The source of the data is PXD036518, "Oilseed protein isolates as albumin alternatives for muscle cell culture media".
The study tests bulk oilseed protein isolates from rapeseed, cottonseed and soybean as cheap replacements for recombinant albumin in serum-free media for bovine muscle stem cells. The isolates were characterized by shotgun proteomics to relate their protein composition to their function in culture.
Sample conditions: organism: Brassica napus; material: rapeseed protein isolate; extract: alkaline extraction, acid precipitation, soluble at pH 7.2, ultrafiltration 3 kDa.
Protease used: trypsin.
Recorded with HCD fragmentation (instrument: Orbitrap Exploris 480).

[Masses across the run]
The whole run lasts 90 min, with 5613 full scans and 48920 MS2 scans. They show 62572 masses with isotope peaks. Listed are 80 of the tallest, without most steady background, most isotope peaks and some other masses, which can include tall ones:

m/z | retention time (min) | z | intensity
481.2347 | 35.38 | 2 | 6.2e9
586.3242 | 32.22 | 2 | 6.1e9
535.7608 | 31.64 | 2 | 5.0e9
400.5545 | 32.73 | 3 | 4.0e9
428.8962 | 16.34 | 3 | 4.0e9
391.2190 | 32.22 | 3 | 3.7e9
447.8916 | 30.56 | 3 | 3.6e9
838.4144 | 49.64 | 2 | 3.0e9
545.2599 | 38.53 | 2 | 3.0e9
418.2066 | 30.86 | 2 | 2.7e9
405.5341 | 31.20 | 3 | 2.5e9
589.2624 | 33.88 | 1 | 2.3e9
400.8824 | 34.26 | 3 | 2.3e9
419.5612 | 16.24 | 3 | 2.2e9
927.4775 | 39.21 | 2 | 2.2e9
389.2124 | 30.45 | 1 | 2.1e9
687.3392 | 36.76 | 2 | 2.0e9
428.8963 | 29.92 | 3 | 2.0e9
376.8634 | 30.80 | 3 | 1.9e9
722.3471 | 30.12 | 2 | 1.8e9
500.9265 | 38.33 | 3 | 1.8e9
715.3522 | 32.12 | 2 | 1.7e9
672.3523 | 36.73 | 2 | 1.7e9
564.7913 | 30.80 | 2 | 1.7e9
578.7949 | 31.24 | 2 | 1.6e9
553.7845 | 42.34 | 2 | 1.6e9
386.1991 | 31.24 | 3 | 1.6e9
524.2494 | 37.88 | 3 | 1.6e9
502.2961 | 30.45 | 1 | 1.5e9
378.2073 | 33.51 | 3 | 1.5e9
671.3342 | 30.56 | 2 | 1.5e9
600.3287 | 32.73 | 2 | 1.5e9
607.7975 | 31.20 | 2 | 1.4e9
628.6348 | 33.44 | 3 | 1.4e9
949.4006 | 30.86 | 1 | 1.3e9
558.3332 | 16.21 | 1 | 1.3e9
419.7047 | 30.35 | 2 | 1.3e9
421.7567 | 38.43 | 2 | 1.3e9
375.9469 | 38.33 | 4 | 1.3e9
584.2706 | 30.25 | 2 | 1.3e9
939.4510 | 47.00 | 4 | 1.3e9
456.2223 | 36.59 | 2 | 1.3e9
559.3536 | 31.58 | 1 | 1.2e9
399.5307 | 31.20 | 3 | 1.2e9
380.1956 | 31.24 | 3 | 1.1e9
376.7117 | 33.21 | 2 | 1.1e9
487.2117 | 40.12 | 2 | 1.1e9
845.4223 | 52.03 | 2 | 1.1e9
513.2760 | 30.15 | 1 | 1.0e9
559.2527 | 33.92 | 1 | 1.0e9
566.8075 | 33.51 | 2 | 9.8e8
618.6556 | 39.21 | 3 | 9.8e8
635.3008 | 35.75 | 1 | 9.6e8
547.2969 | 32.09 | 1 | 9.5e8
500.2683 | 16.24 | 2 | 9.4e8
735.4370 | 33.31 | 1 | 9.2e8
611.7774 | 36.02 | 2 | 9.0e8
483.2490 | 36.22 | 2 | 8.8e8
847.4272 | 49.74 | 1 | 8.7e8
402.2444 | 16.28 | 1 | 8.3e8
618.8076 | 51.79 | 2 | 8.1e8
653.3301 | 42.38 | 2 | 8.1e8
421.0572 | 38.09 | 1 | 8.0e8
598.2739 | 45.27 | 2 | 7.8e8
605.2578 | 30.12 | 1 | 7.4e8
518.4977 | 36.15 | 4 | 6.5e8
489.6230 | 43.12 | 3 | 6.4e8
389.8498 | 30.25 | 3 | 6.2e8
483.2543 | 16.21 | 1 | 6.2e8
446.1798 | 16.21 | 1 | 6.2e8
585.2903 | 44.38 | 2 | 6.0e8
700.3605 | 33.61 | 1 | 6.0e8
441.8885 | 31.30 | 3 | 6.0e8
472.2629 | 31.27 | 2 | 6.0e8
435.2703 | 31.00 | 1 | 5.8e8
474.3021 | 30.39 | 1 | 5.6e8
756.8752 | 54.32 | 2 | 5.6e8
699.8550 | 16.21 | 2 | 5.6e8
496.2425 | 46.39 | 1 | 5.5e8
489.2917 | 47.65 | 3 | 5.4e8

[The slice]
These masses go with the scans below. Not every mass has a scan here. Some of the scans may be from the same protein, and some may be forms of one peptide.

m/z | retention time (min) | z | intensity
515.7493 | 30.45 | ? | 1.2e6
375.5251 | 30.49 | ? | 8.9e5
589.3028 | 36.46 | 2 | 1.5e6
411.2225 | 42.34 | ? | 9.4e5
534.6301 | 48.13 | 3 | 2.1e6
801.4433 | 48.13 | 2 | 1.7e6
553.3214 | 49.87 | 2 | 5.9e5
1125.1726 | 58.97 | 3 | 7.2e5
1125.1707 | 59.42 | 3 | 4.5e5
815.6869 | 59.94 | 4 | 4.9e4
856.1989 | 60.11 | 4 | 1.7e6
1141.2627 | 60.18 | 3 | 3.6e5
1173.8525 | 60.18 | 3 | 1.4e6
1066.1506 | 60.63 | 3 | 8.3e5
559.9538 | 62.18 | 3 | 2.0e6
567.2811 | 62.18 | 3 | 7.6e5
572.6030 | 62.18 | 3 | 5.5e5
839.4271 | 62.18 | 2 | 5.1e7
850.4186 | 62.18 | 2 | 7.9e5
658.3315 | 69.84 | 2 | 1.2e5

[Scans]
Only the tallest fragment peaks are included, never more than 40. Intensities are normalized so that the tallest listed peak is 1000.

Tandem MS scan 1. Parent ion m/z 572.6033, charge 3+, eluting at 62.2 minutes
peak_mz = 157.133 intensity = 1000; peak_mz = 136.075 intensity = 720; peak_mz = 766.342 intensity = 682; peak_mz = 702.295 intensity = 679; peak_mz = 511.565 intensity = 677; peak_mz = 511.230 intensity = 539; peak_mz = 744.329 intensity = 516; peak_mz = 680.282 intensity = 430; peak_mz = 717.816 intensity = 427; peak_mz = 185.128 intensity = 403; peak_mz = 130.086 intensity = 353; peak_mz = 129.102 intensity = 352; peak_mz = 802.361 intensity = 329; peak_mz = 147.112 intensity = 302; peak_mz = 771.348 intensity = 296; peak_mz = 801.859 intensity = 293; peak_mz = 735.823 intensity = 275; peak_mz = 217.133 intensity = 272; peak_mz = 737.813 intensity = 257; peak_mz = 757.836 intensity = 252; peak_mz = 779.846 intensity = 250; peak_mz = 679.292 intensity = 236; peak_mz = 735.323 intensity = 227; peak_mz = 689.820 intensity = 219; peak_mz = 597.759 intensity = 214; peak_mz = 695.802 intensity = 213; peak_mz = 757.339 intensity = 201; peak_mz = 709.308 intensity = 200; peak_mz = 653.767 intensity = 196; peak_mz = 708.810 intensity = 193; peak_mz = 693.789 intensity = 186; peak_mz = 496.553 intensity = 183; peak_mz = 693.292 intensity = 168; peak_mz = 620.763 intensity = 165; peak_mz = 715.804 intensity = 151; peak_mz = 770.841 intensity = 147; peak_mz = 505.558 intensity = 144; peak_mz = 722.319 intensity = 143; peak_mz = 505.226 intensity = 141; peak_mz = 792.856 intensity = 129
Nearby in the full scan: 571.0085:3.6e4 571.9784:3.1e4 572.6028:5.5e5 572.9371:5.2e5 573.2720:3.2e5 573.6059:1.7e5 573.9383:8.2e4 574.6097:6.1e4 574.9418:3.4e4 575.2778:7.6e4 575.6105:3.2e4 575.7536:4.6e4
Potential peptides: {"IAPFEFVGFTTSAYK, carrying a calcium ion in place of two protons (+37.947 Da) at an undetermined site": "40%"}
Source protein: BnaC04g15710D protein (BnaC04g15710D, A0A078FTS7), if the peptide is right
Peak annotations:
* 129.102 = y1-H2O
* 130.086 = y1-NH3
* 136.075 = Y immonium
* 147.112 = y1
* 157.133 = a2
* 185.128 = b2
* 511.230 = y13+++
* 511.565 = y13+++ isotope
* 708.810 = y12-H2O++
* 709.308 = y12-NH3++
* 717.816 = y12++
* 757.339 = y13-H2O++
* 757.836 = y13-NH3++
* 766.342 = y13++
* 792.856 = y14-H2O++
* 801.859 = y14++
* 802.361 = y14++ isotope

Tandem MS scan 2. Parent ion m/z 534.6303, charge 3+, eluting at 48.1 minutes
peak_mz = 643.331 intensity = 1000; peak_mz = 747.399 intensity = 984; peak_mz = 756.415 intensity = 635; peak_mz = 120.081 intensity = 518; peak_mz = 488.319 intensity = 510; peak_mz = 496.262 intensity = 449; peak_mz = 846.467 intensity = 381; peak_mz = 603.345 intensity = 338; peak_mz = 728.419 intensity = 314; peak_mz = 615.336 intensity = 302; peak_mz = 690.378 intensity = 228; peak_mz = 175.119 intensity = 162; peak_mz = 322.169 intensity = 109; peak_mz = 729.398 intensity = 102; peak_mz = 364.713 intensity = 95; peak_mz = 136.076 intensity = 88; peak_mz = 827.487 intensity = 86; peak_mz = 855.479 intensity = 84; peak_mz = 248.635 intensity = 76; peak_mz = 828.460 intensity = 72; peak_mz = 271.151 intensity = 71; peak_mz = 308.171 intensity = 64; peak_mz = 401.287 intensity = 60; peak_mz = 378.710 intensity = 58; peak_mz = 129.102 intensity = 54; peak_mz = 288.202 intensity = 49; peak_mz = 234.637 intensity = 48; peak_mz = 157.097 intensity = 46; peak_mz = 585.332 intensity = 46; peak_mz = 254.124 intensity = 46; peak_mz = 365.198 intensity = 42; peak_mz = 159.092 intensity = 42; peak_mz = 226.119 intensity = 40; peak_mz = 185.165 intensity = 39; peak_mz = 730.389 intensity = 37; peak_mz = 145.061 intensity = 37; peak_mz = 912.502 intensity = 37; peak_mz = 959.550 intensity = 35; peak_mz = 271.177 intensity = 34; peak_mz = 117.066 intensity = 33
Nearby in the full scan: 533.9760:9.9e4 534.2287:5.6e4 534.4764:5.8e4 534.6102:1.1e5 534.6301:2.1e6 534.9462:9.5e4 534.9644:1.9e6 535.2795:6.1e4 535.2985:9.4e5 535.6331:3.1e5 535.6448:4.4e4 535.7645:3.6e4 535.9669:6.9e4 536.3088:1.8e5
Potential peptides: {"NRPQFLVGSN(+0.98)SLLR": "99%"}
Source protein: BnaC04g15710D protein (BnaC04g15710D, A0A078FTS7)
Peak annotations:
* 117.066 = int. GS-CO
* 120.081 = F immonium
* 129.102 = int. VG-CO
* 145.061 = int. GS
* 157.097 = int. VG
* 175.119 = y1
* 226.119 = int. PQ
* 248.635 = b4++
* 254.124 = b2-NH3
* 271.151 = b2
* 271.177 = y2-NH3
* 288.202 = y2
* 322.169 = b5++
* 365.198 = y7-H2O++
* 378.710 = b6++
* 401.287 = y3
* 488.319 = y4
* 496.262 = b4
* 585.332 = y5-H2O
* 603.345 = y5
* 615.336 = a5
* 643.331 = b5
* 690.378 = y6
* 728.419 = a6
* 747.399 = y7
* 756.415 = b6
* 827.487 = a7
* 828.460 = y8-H2O
* 846.467 = y8
* 855.479 = b7
* 912.502 = b8
* 959.550 = y9

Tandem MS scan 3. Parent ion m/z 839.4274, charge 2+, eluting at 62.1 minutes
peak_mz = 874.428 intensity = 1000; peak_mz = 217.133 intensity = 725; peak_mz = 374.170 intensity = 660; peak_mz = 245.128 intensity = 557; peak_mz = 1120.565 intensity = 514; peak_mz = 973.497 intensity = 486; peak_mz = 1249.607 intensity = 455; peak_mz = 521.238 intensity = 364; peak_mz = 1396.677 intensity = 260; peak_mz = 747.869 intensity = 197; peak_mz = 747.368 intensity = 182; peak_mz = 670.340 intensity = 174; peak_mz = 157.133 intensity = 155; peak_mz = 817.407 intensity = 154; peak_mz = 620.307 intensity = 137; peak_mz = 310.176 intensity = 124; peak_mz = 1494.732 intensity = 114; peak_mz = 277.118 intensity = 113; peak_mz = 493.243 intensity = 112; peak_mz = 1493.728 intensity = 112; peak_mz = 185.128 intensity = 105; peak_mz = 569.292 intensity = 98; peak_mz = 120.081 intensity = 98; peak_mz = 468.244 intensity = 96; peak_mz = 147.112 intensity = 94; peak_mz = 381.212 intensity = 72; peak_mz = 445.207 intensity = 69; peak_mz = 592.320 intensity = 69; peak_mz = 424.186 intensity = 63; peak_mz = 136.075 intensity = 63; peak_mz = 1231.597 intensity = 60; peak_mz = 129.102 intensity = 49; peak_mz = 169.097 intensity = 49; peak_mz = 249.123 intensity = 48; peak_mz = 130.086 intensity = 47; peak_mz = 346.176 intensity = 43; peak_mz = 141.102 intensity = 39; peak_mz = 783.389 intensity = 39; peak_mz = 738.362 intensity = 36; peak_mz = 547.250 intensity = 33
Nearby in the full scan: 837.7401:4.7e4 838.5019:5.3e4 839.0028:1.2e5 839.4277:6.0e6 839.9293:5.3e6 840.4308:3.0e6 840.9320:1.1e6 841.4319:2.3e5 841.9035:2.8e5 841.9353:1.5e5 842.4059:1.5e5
Potential peptides: {"IAPFEFVGFTTSAYK": "99%"}
Source protein: BnaC04g15710D protein (BnaC04g15710D, A0A078FTS7)
Peak annotations:
* 120.081 = F immonium
* 129.102 = y1-H2O
* 130.086 = y1-NH3
* 136.075 = Y immonium
* 141.102 = int. AP-CO
* 147.112 = y1
* 157.133 = a2
* 169.097 = int. AP
* 185.128 = b2
* 217.133 = int. PF-CO
* 245.128 = int. PF
* 249.123 = int. FT
* 277.118 = int. FE
* 310.176 = y2
* 374.170 = int. PFE
* 381.212 = y3
* 424.186 = int. FEF
* 445.207 = int. APFE
* 468.244 = y4
* 521.238 = int. PFEF
* 569.292 = y5
* 620.307 = int. PFEFV
* 670.340 = y6
* 738.362 = y13-H2O++
* 747.368 = y13++
* 747.869 = y13++ isotope
* 817.407 = y7
* 874.428 = y8
* 973.497 = y9
* 1120.565 = y10
* 1231.597 = y11-H2O
* 1249.607 = y11
* 1396.677 = y12
* 1493.728 = y13
* 1494.732 = y13 isotope

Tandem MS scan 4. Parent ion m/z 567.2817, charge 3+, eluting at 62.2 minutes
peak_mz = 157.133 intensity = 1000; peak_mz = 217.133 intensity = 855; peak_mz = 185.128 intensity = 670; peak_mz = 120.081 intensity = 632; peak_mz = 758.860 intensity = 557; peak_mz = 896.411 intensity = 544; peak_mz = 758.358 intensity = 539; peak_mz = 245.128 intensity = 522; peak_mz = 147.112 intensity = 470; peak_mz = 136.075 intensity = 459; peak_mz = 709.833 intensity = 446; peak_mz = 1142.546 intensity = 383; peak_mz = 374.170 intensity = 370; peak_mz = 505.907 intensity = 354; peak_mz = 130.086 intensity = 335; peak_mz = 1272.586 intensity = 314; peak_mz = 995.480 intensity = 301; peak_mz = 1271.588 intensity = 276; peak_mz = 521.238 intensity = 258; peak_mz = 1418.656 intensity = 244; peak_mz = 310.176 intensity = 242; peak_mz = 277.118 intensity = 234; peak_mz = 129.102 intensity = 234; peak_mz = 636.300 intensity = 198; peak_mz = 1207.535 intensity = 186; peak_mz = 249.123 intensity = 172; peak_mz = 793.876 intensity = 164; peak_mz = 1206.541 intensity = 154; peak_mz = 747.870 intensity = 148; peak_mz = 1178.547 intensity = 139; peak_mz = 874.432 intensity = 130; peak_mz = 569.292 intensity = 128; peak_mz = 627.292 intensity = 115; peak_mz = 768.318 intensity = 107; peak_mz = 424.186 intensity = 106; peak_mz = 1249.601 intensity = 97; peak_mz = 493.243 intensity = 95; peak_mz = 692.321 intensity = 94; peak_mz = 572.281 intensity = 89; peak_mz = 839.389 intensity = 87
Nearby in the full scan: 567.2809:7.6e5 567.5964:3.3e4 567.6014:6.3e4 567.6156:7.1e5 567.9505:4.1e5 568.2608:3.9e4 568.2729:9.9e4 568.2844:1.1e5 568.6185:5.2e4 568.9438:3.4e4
Potential peptides: no peptide assigned

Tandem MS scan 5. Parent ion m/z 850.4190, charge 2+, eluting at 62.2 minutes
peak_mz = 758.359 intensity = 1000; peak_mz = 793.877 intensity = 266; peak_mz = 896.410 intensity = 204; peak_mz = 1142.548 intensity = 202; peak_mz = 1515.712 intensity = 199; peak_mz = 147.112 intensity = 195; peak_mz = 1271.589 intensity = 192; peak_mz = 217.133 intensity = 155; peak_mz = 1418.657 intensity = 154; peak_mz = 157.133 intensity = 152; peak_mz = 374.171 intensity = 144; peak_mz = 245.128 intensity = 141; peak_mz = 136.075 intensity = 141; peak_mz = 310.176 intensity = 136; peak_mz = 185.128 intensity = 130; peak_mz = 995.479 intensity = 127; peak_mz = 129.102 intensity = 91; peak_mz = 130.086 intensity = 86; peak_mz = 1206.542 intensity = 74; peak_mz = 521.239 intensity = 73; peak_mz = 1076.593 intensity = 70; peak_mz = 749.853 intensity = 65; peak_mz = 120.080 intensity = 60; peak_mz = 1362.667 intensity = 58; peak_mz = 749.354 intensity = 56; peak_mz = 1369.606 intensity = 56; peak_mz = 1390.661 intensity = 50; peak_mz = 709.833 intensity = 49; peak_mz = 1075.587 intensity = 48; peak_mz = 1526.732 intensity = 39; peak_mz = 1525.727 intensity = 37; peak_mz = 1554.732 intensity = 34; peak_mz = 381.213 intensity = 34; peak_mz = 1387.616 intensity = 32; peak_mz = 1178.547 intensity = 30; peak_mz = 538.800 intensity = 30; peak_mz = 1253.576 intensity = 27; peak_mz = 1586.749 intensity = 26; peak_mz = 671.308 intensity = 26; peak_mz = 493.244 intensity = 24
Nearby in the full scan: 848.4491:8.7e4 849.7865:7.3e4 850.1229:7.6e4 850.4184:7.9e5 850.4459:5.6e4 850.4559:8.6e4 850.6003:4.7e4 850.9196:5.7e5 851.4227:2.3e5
Potential peptides: no peptide assigned

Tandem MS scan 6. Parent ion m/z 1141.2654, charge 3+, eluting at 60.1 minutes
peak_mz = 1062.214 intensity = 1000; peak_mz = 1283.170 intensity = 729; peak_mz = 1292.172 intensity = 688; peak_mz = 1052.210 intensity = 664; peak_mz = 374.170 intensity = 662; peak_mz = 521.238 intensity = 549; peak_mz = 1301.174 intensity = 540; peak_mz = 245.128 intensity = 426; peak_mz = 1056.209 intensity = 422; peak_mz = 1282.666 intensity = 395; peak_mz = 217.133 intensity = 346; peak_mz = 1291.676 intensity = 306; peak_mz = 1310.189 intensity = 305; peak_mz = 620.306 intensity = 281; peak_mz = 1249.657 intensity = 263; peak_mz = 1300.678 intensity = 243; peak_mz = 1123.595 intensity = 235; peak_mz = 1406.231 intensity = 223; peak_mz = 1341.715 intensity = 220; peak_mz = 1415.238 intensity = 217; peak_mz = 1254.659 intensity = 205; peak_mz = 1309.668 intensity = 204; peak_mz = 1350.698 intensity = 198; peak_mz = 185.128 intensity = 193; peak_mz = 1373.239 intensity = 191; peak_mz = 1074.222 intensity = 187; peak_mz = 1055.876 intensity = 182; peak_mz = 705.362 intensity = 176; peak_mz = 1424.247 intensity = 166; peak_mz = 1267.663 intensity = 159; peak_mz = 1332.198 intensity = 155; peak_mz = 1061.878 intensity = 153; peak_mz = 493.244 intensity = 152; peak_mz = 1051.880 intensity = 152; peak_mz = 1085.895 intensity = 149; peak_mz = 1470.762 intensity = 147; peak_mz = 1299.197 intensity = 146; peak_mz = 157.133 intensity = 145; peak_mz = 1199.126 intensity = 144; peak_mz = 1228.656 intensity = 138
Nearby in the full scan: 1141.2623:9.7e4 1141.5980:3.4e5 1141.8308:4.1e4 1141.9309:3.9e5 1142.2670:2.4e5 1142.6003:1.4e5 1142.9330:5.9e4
Potential peptides: no confident match

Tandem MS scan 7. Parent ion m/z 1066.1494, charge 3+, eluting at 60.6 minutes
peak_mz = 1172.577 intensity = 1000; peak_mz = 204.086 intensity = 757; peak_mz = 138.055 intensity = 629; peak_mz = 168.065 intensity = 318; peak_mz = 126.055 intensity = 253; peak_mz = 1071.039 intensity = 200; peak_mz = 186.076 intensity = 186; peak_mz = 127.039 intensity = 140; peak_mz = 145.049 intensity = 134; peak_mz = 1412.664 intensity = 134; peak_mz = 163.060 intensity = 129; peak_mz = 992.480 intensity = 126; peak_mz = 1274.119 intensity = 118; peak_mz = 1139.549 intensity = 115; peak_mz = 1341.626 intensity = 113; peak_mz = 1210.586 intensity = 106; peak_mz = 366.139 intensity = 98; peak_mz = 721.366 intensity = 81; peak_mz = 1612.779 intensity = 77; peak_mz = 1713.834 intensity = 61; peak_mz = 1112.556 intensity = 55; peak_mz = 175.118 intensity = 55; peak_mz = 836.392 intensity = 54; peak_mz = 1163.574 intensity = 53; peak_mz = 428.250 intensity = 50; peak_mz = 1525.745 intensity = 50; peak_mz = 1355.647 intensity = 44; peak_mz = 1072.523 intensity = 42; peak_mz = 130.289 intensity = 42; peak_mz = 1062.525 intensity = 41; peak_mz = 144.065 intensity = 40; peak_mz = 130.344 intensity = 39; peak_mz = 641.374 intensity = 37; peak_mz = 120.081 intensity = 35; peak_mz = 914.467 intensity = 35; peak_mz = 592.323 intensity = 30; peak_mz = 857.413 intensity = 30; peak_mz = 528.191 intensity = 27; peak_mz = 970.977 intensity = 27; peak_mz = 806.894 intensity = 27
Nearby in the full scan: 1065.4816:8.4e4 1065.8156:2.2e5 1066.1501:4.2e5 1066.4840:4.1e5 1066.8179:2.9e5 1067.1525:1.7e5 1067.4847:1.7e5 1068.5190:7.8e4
Potential peptides: {"SLN(+1054.37)LTSLAMAFGVDEGTMKR as its M+1 isotope": "90%"}
Source protein: BnaC04g15710D protein (BnaC04g15710D, A0A078FTS7)
Peak annotations:
* 120.081 = F immonium
* 138.055 = oxonium HexNAc fragment
* 144.065 = oxonium HexNAc fragment
* 168.065 = oxonium HexNAc-2H2O
* 175.118 = y1
* 186.076 = oxonium HexNAc-H2O
* 204.086 = oxonium HexNAc
* 366.139 = oxonium HexHexNAc
* 428.250 = b4
* 528.191 = oxonium Hex2HexNAc
* 592.323 = y5
* 721.366 = y6
* 806.894 = y15++
* 836.392 = y7
* 857.413 = y16++
* 914.467 = b9-NH3
* 970.977 = y18++
* 992.480 = y9
* 1071.039 = Y0++
* 1139.549 = y10
* 1172.577 = Y1++
* 1210.586 = y11
* 1274.119 = Y2++
* 1341.626 = y12
* 1412.664 = y13
* 1525.745 = y14
* 1612.779 = y15
* 1713.834 = y16

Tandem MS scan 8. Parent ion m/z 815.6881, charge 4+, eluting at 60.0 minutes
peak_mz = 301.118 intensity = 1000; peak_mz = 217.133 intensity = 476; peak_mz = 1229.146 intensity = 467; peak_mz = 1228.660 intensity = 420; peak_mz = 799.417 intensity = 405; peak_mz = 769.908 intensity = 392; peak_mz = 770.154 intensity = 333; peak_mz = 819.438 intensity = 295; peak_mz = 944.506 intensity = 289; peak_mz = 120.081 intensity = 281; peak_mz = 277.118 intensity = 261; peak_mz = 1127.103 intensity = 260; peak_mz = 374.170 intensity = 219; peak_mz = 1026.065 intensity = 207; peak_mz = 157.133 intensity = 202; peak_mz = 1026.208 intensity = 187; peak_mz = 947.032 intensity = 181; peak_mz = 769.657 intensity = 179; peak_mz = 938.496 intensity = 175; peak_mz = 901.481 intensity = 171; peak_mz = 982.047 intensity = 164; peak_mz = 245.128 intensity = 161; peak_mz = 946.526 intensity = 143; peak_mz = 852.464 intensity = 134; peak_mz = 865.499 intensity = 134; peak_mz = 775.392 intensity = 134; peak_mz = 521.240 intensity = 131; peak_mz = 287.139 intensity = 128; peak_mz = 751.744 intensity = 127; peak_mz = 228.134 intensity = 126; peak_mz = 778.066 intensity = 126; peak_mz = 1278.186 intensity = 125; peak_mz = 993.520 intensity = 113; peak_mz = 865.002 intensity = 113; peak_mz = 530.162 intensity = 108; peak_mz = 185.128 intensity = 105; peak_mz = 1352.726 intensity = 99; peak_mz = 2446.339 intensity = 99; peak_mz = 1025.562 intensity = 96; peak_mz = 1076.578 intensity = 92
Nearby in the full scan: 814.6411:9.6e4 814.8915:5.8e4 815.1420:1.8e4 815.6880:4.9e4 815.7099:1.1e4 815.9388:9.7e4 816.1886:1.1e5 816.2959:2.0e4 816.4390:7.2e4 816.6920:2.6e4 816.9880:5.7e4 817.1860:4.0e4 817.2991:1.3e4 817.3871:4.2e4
Potential peptides: {"IAPFEFVGFTTSAYKNRPQFLVGSNSLLR": "90%"}
Source protein: BnaC04g15710D protein (BnaC04g15710D, A0A078FTS7)
Peak annotations:
* 120.081 = F immonium
* 157.133 = a2
* 185.128 = b2
* 374.170 = int. PFE
* 521.240 = int. PFEF
* 769.657 = y27++++
* 769.908 = y27++++ isotope
* 770.154 = y27++++ 2nd isotope
* 819.438 = y22+++
* 852.464 = y23+++
* 865.002 = y15++
* 865.499 = y15++ isotope
* 901.481 = y24+++
* 944.506 = y25+++
* 946.526 = y16++
* 947.032 = y16++ isotope
* 982.047 = y17++
* 993.520 = y26+++
* 1025.562 = y18++
* 1026.065 = y18++ isotope
* 1228.660 = y22++
* 1278.186 = y23++

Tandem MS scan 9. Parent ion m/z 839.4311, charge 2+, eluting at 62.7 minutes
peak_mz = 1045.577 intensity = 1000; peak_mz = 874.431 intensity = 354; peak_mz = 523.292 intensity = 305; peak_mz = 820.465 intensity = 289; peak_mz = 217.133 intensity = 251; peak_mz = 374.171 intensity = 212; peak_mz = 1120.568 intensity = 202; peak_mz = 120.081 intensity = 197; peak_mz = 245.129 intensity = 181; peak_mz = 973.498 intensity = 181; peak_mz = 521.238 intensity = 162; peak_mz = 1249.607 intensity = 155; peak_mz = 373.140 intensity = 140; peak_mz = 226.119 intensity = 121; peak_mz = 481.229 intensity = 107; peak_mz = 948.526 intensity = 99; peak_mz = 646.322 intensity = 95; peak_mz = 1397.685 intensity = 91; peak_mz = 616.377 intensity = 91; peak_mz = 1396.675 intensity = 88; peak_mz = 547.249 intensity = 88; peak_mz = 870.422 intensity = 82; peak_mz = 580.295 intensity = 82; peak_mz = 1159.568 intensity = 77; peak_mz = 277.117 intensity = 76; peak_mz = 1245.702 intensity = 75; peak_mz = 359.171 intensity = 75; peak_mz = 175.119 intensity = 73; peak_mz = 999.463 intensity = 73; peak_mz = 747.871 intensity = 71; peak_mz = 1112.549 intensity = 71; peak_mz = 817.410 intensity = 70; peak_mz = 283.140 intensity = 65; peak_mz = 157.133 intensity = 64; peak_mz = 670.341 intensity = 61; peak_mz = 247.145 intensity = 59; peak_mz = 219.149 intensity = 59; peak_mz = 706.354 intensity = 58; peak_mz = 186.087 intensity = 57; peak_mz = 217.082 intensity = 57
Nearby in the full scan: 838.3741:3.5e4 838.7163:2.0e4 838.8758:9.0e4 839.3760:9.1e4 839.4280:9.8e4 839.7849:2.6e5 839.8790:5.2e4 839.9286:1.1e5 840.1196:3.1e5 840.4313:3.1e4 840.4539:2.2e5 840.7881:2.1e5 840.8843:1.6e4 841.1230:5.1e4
Same precursor as scan 3. The peaks in common include scan 3's y6, y7, y8, y9, y10, y11 and y12.
Potential peptides: {"IAPFEFVGFTTSAYK": "99%"}
Source protein: BnaC04g15710D protein (BnaC04g15710D, A0A078FTS7)
Peak annotations:
* 120.081 = F immonium
* 157.133 = a2
* 374.171 = int. PFE
* 521.238 = int. PFEF
* 670.341 = y6
* 817.410 = y7
* 874.431 = y8
* 973.498 = y9
* 1120.568 = y10
* 1249.607 = y11
* 1396.675 = y12
* 1397.685 = y12 isotope

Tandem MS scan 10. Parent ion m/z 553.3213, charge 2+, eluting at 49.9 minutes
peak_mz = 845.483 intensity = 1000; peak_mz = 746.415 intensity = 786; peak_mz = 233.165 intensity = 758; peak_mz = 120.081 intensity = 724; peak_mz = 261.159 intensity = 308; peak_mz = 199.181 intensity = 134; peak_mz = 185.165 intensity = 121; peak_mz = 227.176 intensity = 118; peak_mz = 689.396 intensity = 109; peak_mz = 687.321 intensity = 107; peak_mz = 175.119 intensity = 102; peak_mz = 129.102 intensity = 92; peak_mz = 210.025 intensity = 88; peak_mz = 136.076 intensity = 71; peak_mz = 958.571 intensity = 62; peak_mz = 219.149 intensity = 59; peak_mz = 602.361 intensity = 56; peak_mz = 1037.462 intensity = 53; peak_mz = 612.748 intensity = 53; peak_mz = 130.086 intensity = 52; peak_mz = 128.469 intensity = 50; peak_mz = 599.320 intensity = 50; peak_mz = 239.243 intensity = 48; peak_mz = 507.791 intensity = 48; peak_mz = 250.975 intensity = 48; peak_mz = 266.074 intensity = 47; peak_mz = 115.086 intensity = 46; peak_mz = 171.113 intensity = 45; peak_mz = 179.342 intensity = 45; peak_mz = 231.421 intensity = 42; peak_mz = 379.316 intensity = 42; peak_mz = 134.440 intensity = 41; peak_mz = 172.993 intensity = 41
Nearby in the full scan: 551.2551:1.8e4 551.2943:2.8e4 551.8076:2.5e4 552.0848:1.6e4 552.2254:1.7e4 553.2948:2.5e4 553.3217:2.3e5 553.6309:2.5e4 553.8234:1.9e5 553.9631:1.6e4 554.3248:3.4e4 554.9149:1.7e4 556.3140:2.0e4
Potential peptides: {"FLVGSNSLLR": "99%"}
Source protein: BnaC04g15710D protein (BnaC04g15710D, A0A078FTS7)
Peak annotations:
* 120.081 = F immonium
* 175.119 = y1
* 199.181 = int. LL-CO
* 227.176 = int. LL
* 233.165 = a2
* 261.159 = b2
* 602.361 = y5
* 689.396 = y6
* 746.415 = y7
* 845.483 = y8
* 958.571 = y9

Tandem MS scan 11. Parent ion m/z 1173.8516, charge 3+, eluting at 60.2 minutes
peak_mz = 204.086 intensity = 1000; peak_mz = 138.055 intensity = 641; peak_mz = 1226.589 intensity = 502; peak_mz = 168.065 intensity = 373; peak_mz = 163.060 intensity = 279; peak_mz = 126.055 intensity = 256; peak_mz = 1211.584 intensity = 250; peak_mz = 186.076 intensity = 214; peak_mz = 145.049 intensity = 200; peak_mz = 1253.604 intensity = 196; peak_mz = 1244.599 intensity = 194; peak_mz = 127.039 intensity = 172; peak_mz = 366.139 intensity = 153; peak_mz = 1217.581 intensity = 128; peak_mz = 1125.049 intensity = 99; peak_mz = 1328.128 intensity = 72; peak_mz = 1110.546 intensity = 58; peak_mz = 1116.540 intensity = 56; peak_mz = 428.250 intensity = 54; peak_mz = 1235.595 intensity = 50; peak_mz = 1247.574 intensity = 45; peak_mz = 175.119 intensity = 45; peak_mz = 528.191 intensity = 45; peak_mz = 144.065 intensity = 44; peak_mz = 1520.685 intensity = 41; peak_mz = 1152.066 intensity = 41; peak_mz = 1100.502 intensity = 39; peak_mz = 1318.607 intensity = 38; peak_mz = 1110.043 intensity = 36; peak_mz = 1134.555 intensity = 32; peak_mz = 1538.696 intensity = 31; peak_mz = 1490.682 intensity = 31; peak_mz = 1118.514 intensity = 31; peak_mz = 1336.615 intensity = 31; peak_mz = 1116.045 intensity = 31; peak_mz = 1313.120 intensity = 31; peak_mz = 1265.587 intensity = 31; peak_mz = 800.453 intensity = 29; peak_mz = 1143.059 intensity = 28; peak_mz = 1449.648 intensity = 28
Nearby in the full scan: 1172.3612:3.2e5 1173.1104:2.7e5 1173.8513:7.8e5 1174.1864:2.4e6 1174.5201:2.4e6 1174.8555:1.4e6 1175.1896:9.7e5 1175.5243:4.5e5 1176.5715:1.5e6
Potential peptides: no peptide assigned

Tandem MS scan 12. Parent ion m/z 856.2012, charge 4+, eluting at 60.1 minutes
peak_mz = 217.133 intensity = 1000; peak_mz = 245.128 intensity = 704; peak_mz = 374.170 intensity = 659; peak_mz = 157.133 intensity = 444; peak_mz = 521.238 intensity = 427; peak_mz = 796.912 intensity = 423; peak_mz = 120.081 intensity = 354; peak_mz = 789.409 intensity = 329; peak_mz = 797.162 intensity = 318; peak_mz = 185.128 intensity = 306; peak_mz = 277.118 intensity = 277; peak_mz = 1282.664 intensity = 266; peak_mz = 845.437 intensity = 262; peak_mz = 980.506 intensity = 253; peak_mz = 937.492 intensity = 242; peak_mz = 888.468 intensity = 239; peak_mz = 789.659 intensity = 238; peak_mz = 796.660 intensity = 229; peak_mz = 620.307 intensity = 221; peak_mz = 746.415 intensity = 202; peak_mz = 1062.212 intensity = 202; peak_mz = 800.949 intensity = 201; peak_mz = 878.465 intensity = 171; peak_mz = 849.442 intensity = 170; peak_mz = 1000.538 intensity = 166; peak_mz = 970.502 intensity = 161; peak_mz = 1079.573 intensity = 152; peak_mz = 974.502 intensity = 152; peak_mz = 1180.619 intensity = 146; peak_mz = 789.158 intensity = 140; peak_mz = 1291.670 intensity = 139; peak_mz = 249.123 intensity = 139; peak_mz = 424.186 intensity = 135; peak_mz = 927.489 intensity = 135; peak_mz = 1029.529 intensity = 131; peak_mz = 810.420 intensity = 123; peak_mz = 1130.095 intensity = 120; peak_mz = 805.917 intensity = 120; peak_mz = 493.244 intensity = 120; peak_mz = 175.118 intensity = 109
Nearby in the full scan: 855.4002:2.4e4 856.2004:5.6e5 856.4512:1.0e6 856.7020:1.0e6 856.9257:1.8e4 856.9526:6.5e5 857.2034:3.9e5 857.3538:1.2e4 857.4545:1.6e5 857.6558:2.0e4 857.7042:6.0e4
Potential peptides: {"IAPFEFVGFTTSAYK(+162.05)NRPQFLVGSNSLLR": "30%"}
Source protein: BnaC04g15710D protein (BnaC04g15710D, A0A078FTS7), if the peptide is right
Peak annotations:
* 120.081 = F immonium
* 157.133 = a2
* 175.118 = y1
* 185.128 = b2
* 746.415 = y7
* 800.949 = y14++
* 937.492 = y15-NH3++

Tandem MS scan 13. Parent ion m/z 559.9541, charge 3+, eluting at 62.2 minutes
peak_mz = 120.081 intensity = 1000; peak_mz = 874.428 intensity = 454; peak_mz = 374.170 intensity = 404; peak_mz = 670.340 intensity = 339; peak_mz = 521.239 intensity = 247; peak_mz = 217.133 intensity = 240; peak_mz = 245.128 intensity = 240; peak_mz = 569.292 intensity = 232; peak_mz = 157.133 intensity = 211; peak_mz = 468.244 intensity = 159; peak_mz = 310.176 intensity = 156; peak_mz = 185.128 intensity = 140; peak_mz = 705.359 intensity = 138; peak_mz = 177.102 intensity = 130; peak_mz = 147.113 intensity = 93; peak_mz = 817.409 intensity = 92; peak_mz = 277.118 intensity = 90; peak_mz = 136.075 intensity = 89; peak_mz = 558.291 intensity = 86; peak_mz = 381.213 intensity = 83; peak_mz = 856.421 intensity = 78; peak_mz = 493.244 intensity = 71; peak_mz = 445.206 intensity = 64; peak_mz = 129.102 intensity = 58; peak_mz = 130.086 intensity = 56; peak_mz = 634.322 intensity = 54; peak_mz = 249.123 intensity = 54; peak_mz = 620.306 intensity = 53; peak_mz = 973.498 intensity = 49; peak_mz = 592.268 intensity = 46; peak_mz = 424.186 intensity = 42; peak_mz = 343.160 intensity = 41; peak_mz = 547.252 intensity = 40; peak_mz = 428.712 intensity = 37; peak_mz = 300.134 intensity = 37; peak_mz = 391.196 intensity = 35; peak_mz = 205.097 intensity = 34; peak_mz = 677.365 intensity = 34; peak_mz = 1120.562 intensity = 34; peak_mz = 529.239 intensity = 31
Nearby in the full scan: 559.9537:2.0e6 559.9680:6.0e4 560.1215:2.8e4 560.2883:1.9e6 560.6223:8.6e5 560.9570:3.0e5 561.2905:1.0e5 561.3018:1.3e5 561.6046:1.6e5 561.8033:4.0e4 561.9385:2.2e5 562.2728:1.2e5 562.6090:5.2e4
The same neutral mass as scan 3, in a different charge state and at about the same time. Shared peaks include that scan's y3, y4, y5, y6, y7, y8, y9 and y10.
Potential peptides: {"IAPFEFVGFTTSAYK": "99%"}
Source protein: BnaC04g15710D protein (BnaC04g15710D, A0A078FTS7)
Peak annotations:
* 120.081 = F immonium
* 129.102 = y1-H2O
* 130.086 = y1-NH3
* 136.075 = Y immonium
* 147.113 = y1
* 157.133 = a2
* 177.102 = int. GF-CO
* 185.128 = b2
* 205.097 = int. GF
* 217.133 = int. PF-CO
* 245.128 = int. PF
* 249.123 = int. FT
* 277.118 = int. FE
* 310.176 = y2
* 374.170 = int. PFE
* 381.213 = y3
* 424.186 = int. FEF
* 428.712 = y8-H2O++
* 445.206 = int. APFE
* 468.244 = y4
* 521.239 = int. PFEF
* 558.291 = b5
* 569.292 = y5
* 620.306 = int. PFEFV
* 670.340 = y6
* 677.365 = a6
* 705.359 = b6
* 817.409 = y7
* 856.421 = y8-H2O
* 874.428 = y8
* 973.498 = y9
* 1120.562 = y10

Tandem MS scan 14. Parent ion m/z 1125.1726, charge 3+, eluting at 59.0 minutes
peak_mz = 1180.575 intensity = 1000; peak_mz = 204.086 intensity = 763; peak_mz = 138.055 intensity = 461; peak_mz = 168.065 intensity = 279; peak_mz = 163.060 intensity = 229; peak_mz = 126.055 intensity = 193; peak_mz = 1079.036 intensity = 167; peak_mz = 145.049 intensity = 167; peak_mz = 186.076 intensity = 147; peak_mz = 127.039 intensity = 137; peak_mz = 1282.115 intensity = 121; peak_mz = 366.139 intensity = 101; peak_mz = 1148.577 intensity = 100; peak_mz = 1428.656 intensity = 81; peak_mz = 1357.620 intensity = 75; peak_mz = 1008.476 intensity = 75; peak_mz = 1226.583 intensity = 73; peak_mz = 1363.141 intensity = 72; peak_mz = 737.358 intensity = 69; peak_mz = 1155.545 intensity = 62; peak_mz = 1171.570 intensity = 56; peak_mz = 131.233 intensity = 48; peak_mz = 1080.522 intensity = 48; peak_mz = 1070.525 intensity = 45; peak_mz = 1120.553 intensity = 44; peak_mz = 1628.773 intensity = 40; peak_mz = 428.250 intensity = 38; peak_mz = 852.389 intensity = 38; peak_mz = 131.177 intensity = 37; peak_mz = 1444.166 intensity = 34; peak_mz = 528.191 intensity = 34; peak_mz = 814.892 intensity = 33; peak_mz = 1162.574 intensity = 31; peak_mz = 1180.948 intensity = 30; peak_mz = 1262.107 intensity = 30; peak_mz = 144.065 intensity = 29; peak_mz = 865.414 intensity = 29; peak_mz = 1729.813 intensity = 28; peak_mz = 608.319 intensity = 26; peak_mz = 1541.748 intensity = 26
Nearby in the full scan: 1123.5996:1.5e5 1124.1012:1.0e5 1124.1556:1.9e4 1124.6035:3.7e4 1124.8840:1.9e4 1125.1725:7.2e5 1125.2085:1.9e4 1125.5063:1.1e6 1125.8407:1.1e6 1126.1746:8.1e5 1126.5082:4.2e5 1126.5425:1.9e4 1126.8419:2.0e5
Potential peptides: {"SLN(+1216.42)LTSLAMAFGVDEGTM(+15.99)KR": "90%"}
Source protein: BnaC04g15710D protein (BnaC04g15710D, A0A078FTS7)
Peak annotations:
* 138.055 = oxonium HexNAc fragment
* 144.065 = oxonium HexNAc fragment
* 168.065 = oxonium HexNAc-2H2O
* 186.076 = oxonium HexNAc-H2O
* 204.086 = oxonium HexNAc
* 366.139 = oxonium HexHexNAc
* 428.250 = b4
* 528.191 = oxonium Hex2HexNAc
* 608.319 = y5
* 737.358 = y6
* 814.892 = y15++
* 852.389 = y7
* 865.414 = y16++
* 1008.476 = y9
* 1079.036 = Y0++
* 1155.545 = y10
* 1180.575 = Y1++
* 1226.583 = y11
* 1282.115 = Y2++
* 1357.620 = y12
* 1363.141 = Y3++
* 1428.656 = y13
* 1444.166 = Y4++
* 1541.748 = y14
* 1628.773 = y15
* 1729.813 = y16

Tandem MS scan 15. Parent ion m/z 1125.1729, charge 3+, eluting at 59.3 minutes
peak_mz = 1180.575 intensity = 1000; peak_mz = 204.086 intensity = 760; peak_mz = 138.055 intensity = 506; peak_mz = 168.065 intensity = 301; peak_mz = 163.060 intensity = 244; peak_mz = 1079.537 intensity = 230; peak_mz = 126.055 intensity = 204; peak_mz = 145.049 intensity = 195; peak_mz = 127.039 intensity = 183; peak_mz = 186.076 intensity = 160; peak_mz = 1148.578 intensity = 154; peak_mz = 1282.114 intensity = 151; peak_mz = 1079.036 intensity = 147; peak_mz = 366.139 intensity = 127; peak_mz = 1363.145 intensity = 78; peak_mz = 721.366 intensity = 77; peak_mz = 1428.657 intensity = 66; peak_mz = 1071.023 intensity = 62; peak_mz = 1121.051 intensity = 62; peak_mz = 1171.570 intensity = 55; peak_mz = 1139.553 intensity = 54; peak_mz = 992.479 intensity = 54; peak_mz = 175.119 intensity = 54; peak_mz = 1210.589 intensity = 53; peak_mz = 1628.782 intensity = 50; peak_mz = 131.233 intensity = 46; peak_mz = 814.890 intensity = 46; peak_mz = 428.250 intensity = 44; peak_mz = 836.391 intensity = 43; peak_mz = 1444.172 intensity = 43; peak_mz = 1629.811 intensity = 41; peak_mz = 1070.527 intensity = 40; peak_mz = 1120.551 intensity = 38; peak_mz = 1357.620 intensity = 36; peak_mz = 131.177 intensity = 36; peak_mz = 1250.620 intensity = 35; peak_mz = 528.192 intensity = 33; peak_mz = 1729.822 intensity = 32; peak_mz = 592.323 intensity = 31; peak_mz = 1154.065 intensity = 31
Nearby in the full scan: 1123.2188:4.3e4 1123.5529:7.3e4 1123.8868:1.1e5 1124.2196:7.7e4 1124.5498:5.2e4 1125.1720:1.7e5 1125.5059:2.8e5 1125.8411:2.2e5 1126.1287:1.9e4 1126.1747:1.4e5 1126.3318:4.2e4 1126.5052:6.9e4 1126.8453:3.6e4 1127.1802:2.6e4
Potential peptides: {"SLN(+1216.42)LTSLAM(+15.99)AFGVDEGTMKR": "90%"}
Source protein: BnaC04g15710D protein (BnaC04g15710D, A0A078FTS7)
Peak annotations:
* 138.055 = oxonium HexNAc fragment
* 168.065 = oxonium HexNAc-2H2O
* 175.119 = y1
* 186.076 = oxonium HexNAc-H2O
* 204.086 = oxonium HexNAc
* 366.139 = oxonium HexHexNAc
* 428.250 = b4
* 528.192 = oxonium Hex2HexNAc
* 592.323 = y5
* 721.366 = y6
* 814.890 = y15++
* 836.391 = y7
* 992.479 = y9
* 1079.036 = Y0++
* 1079.537 = Y0++ isotope
* 1139.553 = y10
* 1180.575 = Y1++
* 1210.589 = y11
* 1282.114 = Y2++
* 1357.620 = y12
* 1363.145 = Y3++
* 1428.657 = y13
* 1444.172 = Y4++
* 1628.782 = y15
* 1729.822 = y16

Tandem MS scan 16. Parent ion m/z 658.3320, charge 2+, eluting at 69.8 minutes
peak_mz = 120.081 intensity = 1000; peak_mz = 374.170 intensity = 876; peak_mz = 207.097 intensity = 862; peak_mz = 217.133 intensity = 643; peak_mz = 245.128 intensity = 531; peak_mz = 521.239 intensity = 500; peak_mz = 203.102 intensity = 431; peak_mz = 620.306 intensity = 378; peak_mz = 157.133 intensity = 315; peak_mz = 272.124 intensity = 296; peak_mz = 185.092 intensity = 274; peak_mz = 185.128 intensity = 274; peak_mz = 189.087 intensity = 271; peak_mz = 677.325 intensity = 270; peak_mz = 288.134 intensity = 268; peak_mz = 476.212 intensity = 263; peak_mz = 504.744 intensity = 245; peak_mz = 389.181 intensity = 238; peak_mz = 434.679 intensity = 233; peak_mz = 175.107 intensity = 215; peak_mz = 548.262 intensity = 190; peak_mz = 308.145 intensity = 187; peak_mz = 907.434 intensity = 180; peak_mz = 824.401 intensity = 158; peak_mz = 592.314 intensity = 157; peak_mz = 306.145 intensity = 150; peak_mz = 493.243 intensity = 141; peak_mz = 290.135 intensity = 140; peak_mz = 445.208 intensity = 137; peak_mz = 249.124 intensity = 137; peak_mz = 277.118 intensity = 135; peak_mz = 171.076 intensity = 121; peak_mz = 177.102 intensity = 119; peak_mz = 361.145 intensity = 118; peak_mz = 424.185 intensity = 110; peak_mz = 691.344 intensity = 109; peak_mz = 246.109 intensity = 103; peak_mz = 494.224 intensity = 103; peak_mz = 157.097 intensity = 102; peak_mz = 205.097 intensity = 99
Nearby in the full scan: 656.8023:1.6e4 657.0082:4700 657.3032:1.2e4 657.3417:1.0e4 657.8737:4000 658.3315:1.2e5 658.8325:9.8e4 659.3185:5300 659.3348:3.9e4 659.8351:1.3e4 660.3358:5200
Against scan 3, the neutral mass is about 362.19 Da lighter. The peaks in common include that scan's b2. Shifted by that mass: scan 3's y5 to 207.097 (y2 here), y6 to 308.145 (y3 here).
Potential peptides: {"IAPFEFVGFTTS": "75%"}
Source protein: BnaC04g15710D protein (BnaC04g15710D, A0A078FTS7), if the peptide is right
Peak annotations:
* 120.081 = F immonium
* 157.133 = a2
* 185.128 = b2
* 189.087 = y2-H2O
* 207.097 = y2
* 288.134 = int. GFT-H2O
* 290.135 = y3-H2O
* 306.145 = int. GFT
* 308.145 = y3
* 374.170 = int. PFE
* 424.185 = int. FEF
* 445.208 = int. APFE
* 494.224 = y5-H2O
* 521.239 = int. PFEF
* 620.306 = int. PFEFV
* 677.325 = int. PFEFVG

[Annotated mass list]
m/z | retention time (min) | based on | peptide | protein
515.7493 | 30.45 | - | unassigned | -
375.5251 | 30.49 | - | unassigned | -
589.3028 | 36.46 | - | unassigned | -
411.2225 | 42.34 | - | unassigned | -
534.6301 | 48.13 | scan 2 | NRPQFLVGSN(+0.98)SLLR | BnaC04g15710D protein (A0A078FTS7)
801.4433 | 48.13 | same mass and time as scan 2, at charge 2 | NRPQFLVGSN(+0.98)SLLR | BnaC04g15710D protein (A0A078FTS7)
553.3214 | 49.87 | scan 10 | FLVGSNSLLR | BnaC04g15710D protein (A0A078FTS7)
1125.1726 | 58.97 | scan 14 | SLN(+1216.42)LTSLAMAFGVDEGTM(+15.99)KR | BnaC04g15710D protein (A0A078FTS7)
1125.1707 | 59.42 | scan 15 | SLN(+1216.42)LTSLAM(+15.99)AFGVDEGTMKR | BnaC04g15710D protein (A0A078FTS7)
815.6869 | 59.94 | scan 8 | IAPFEFVGFTTSAYKNRPQFLVGSNSLLR | BnaC04g15710D protein (A0A078FTS7)
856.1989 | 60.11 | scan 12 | IAPFEFVGFTTSAYK(+162.05)NRPQFLVGSNSLLR (only a guess) | BnaC04g15710D protein (A0A078FTS7), if the peptide is right
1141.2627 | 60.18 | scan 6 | unassigned | -
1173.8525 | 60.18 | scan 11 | unassigned | -
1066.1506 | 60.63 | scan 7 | SLN(+1054.37)LTSLAMAFGVDEGTMKR as its M+1 isotope | BnaC04g15710D protein (A0A078FTS7)
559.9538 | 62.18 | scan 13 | IAPFEFVGFTTSAYK | BnaC04g15710D protein (A0A078FTS7)
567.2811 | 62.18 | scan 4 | unassigned | -
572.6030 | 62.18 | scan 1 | IAPFEFVGFTTSAYK + a calcium ion in place of two protons (+37.947 Da) (site open) (only a guess) | BnaC04g15710D protein (A0A078FTS7), if the peptide is right
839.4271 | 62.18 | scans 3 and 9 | IAPFEFVGFTTSAYK | BnaC04g15710D protein (A0A078FTS7)
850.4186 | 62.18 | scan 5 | unassigned | -
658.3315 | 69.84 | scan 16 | IAPFEFVGFTTS (uncertain) | BnaC04g15710D protein (A0A078FTS7), if the peptide is right

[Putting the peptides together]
- Scans 2, 3, 7, 8, 9, 10, 13, 14 and 15: 5 peptides of BnaC04g15710D protein (BnaC04g15710D, A0A078FTS7). These scans cover residues 390-438 of its 472 residues. Scans 1, 12 and 16 may belong here too.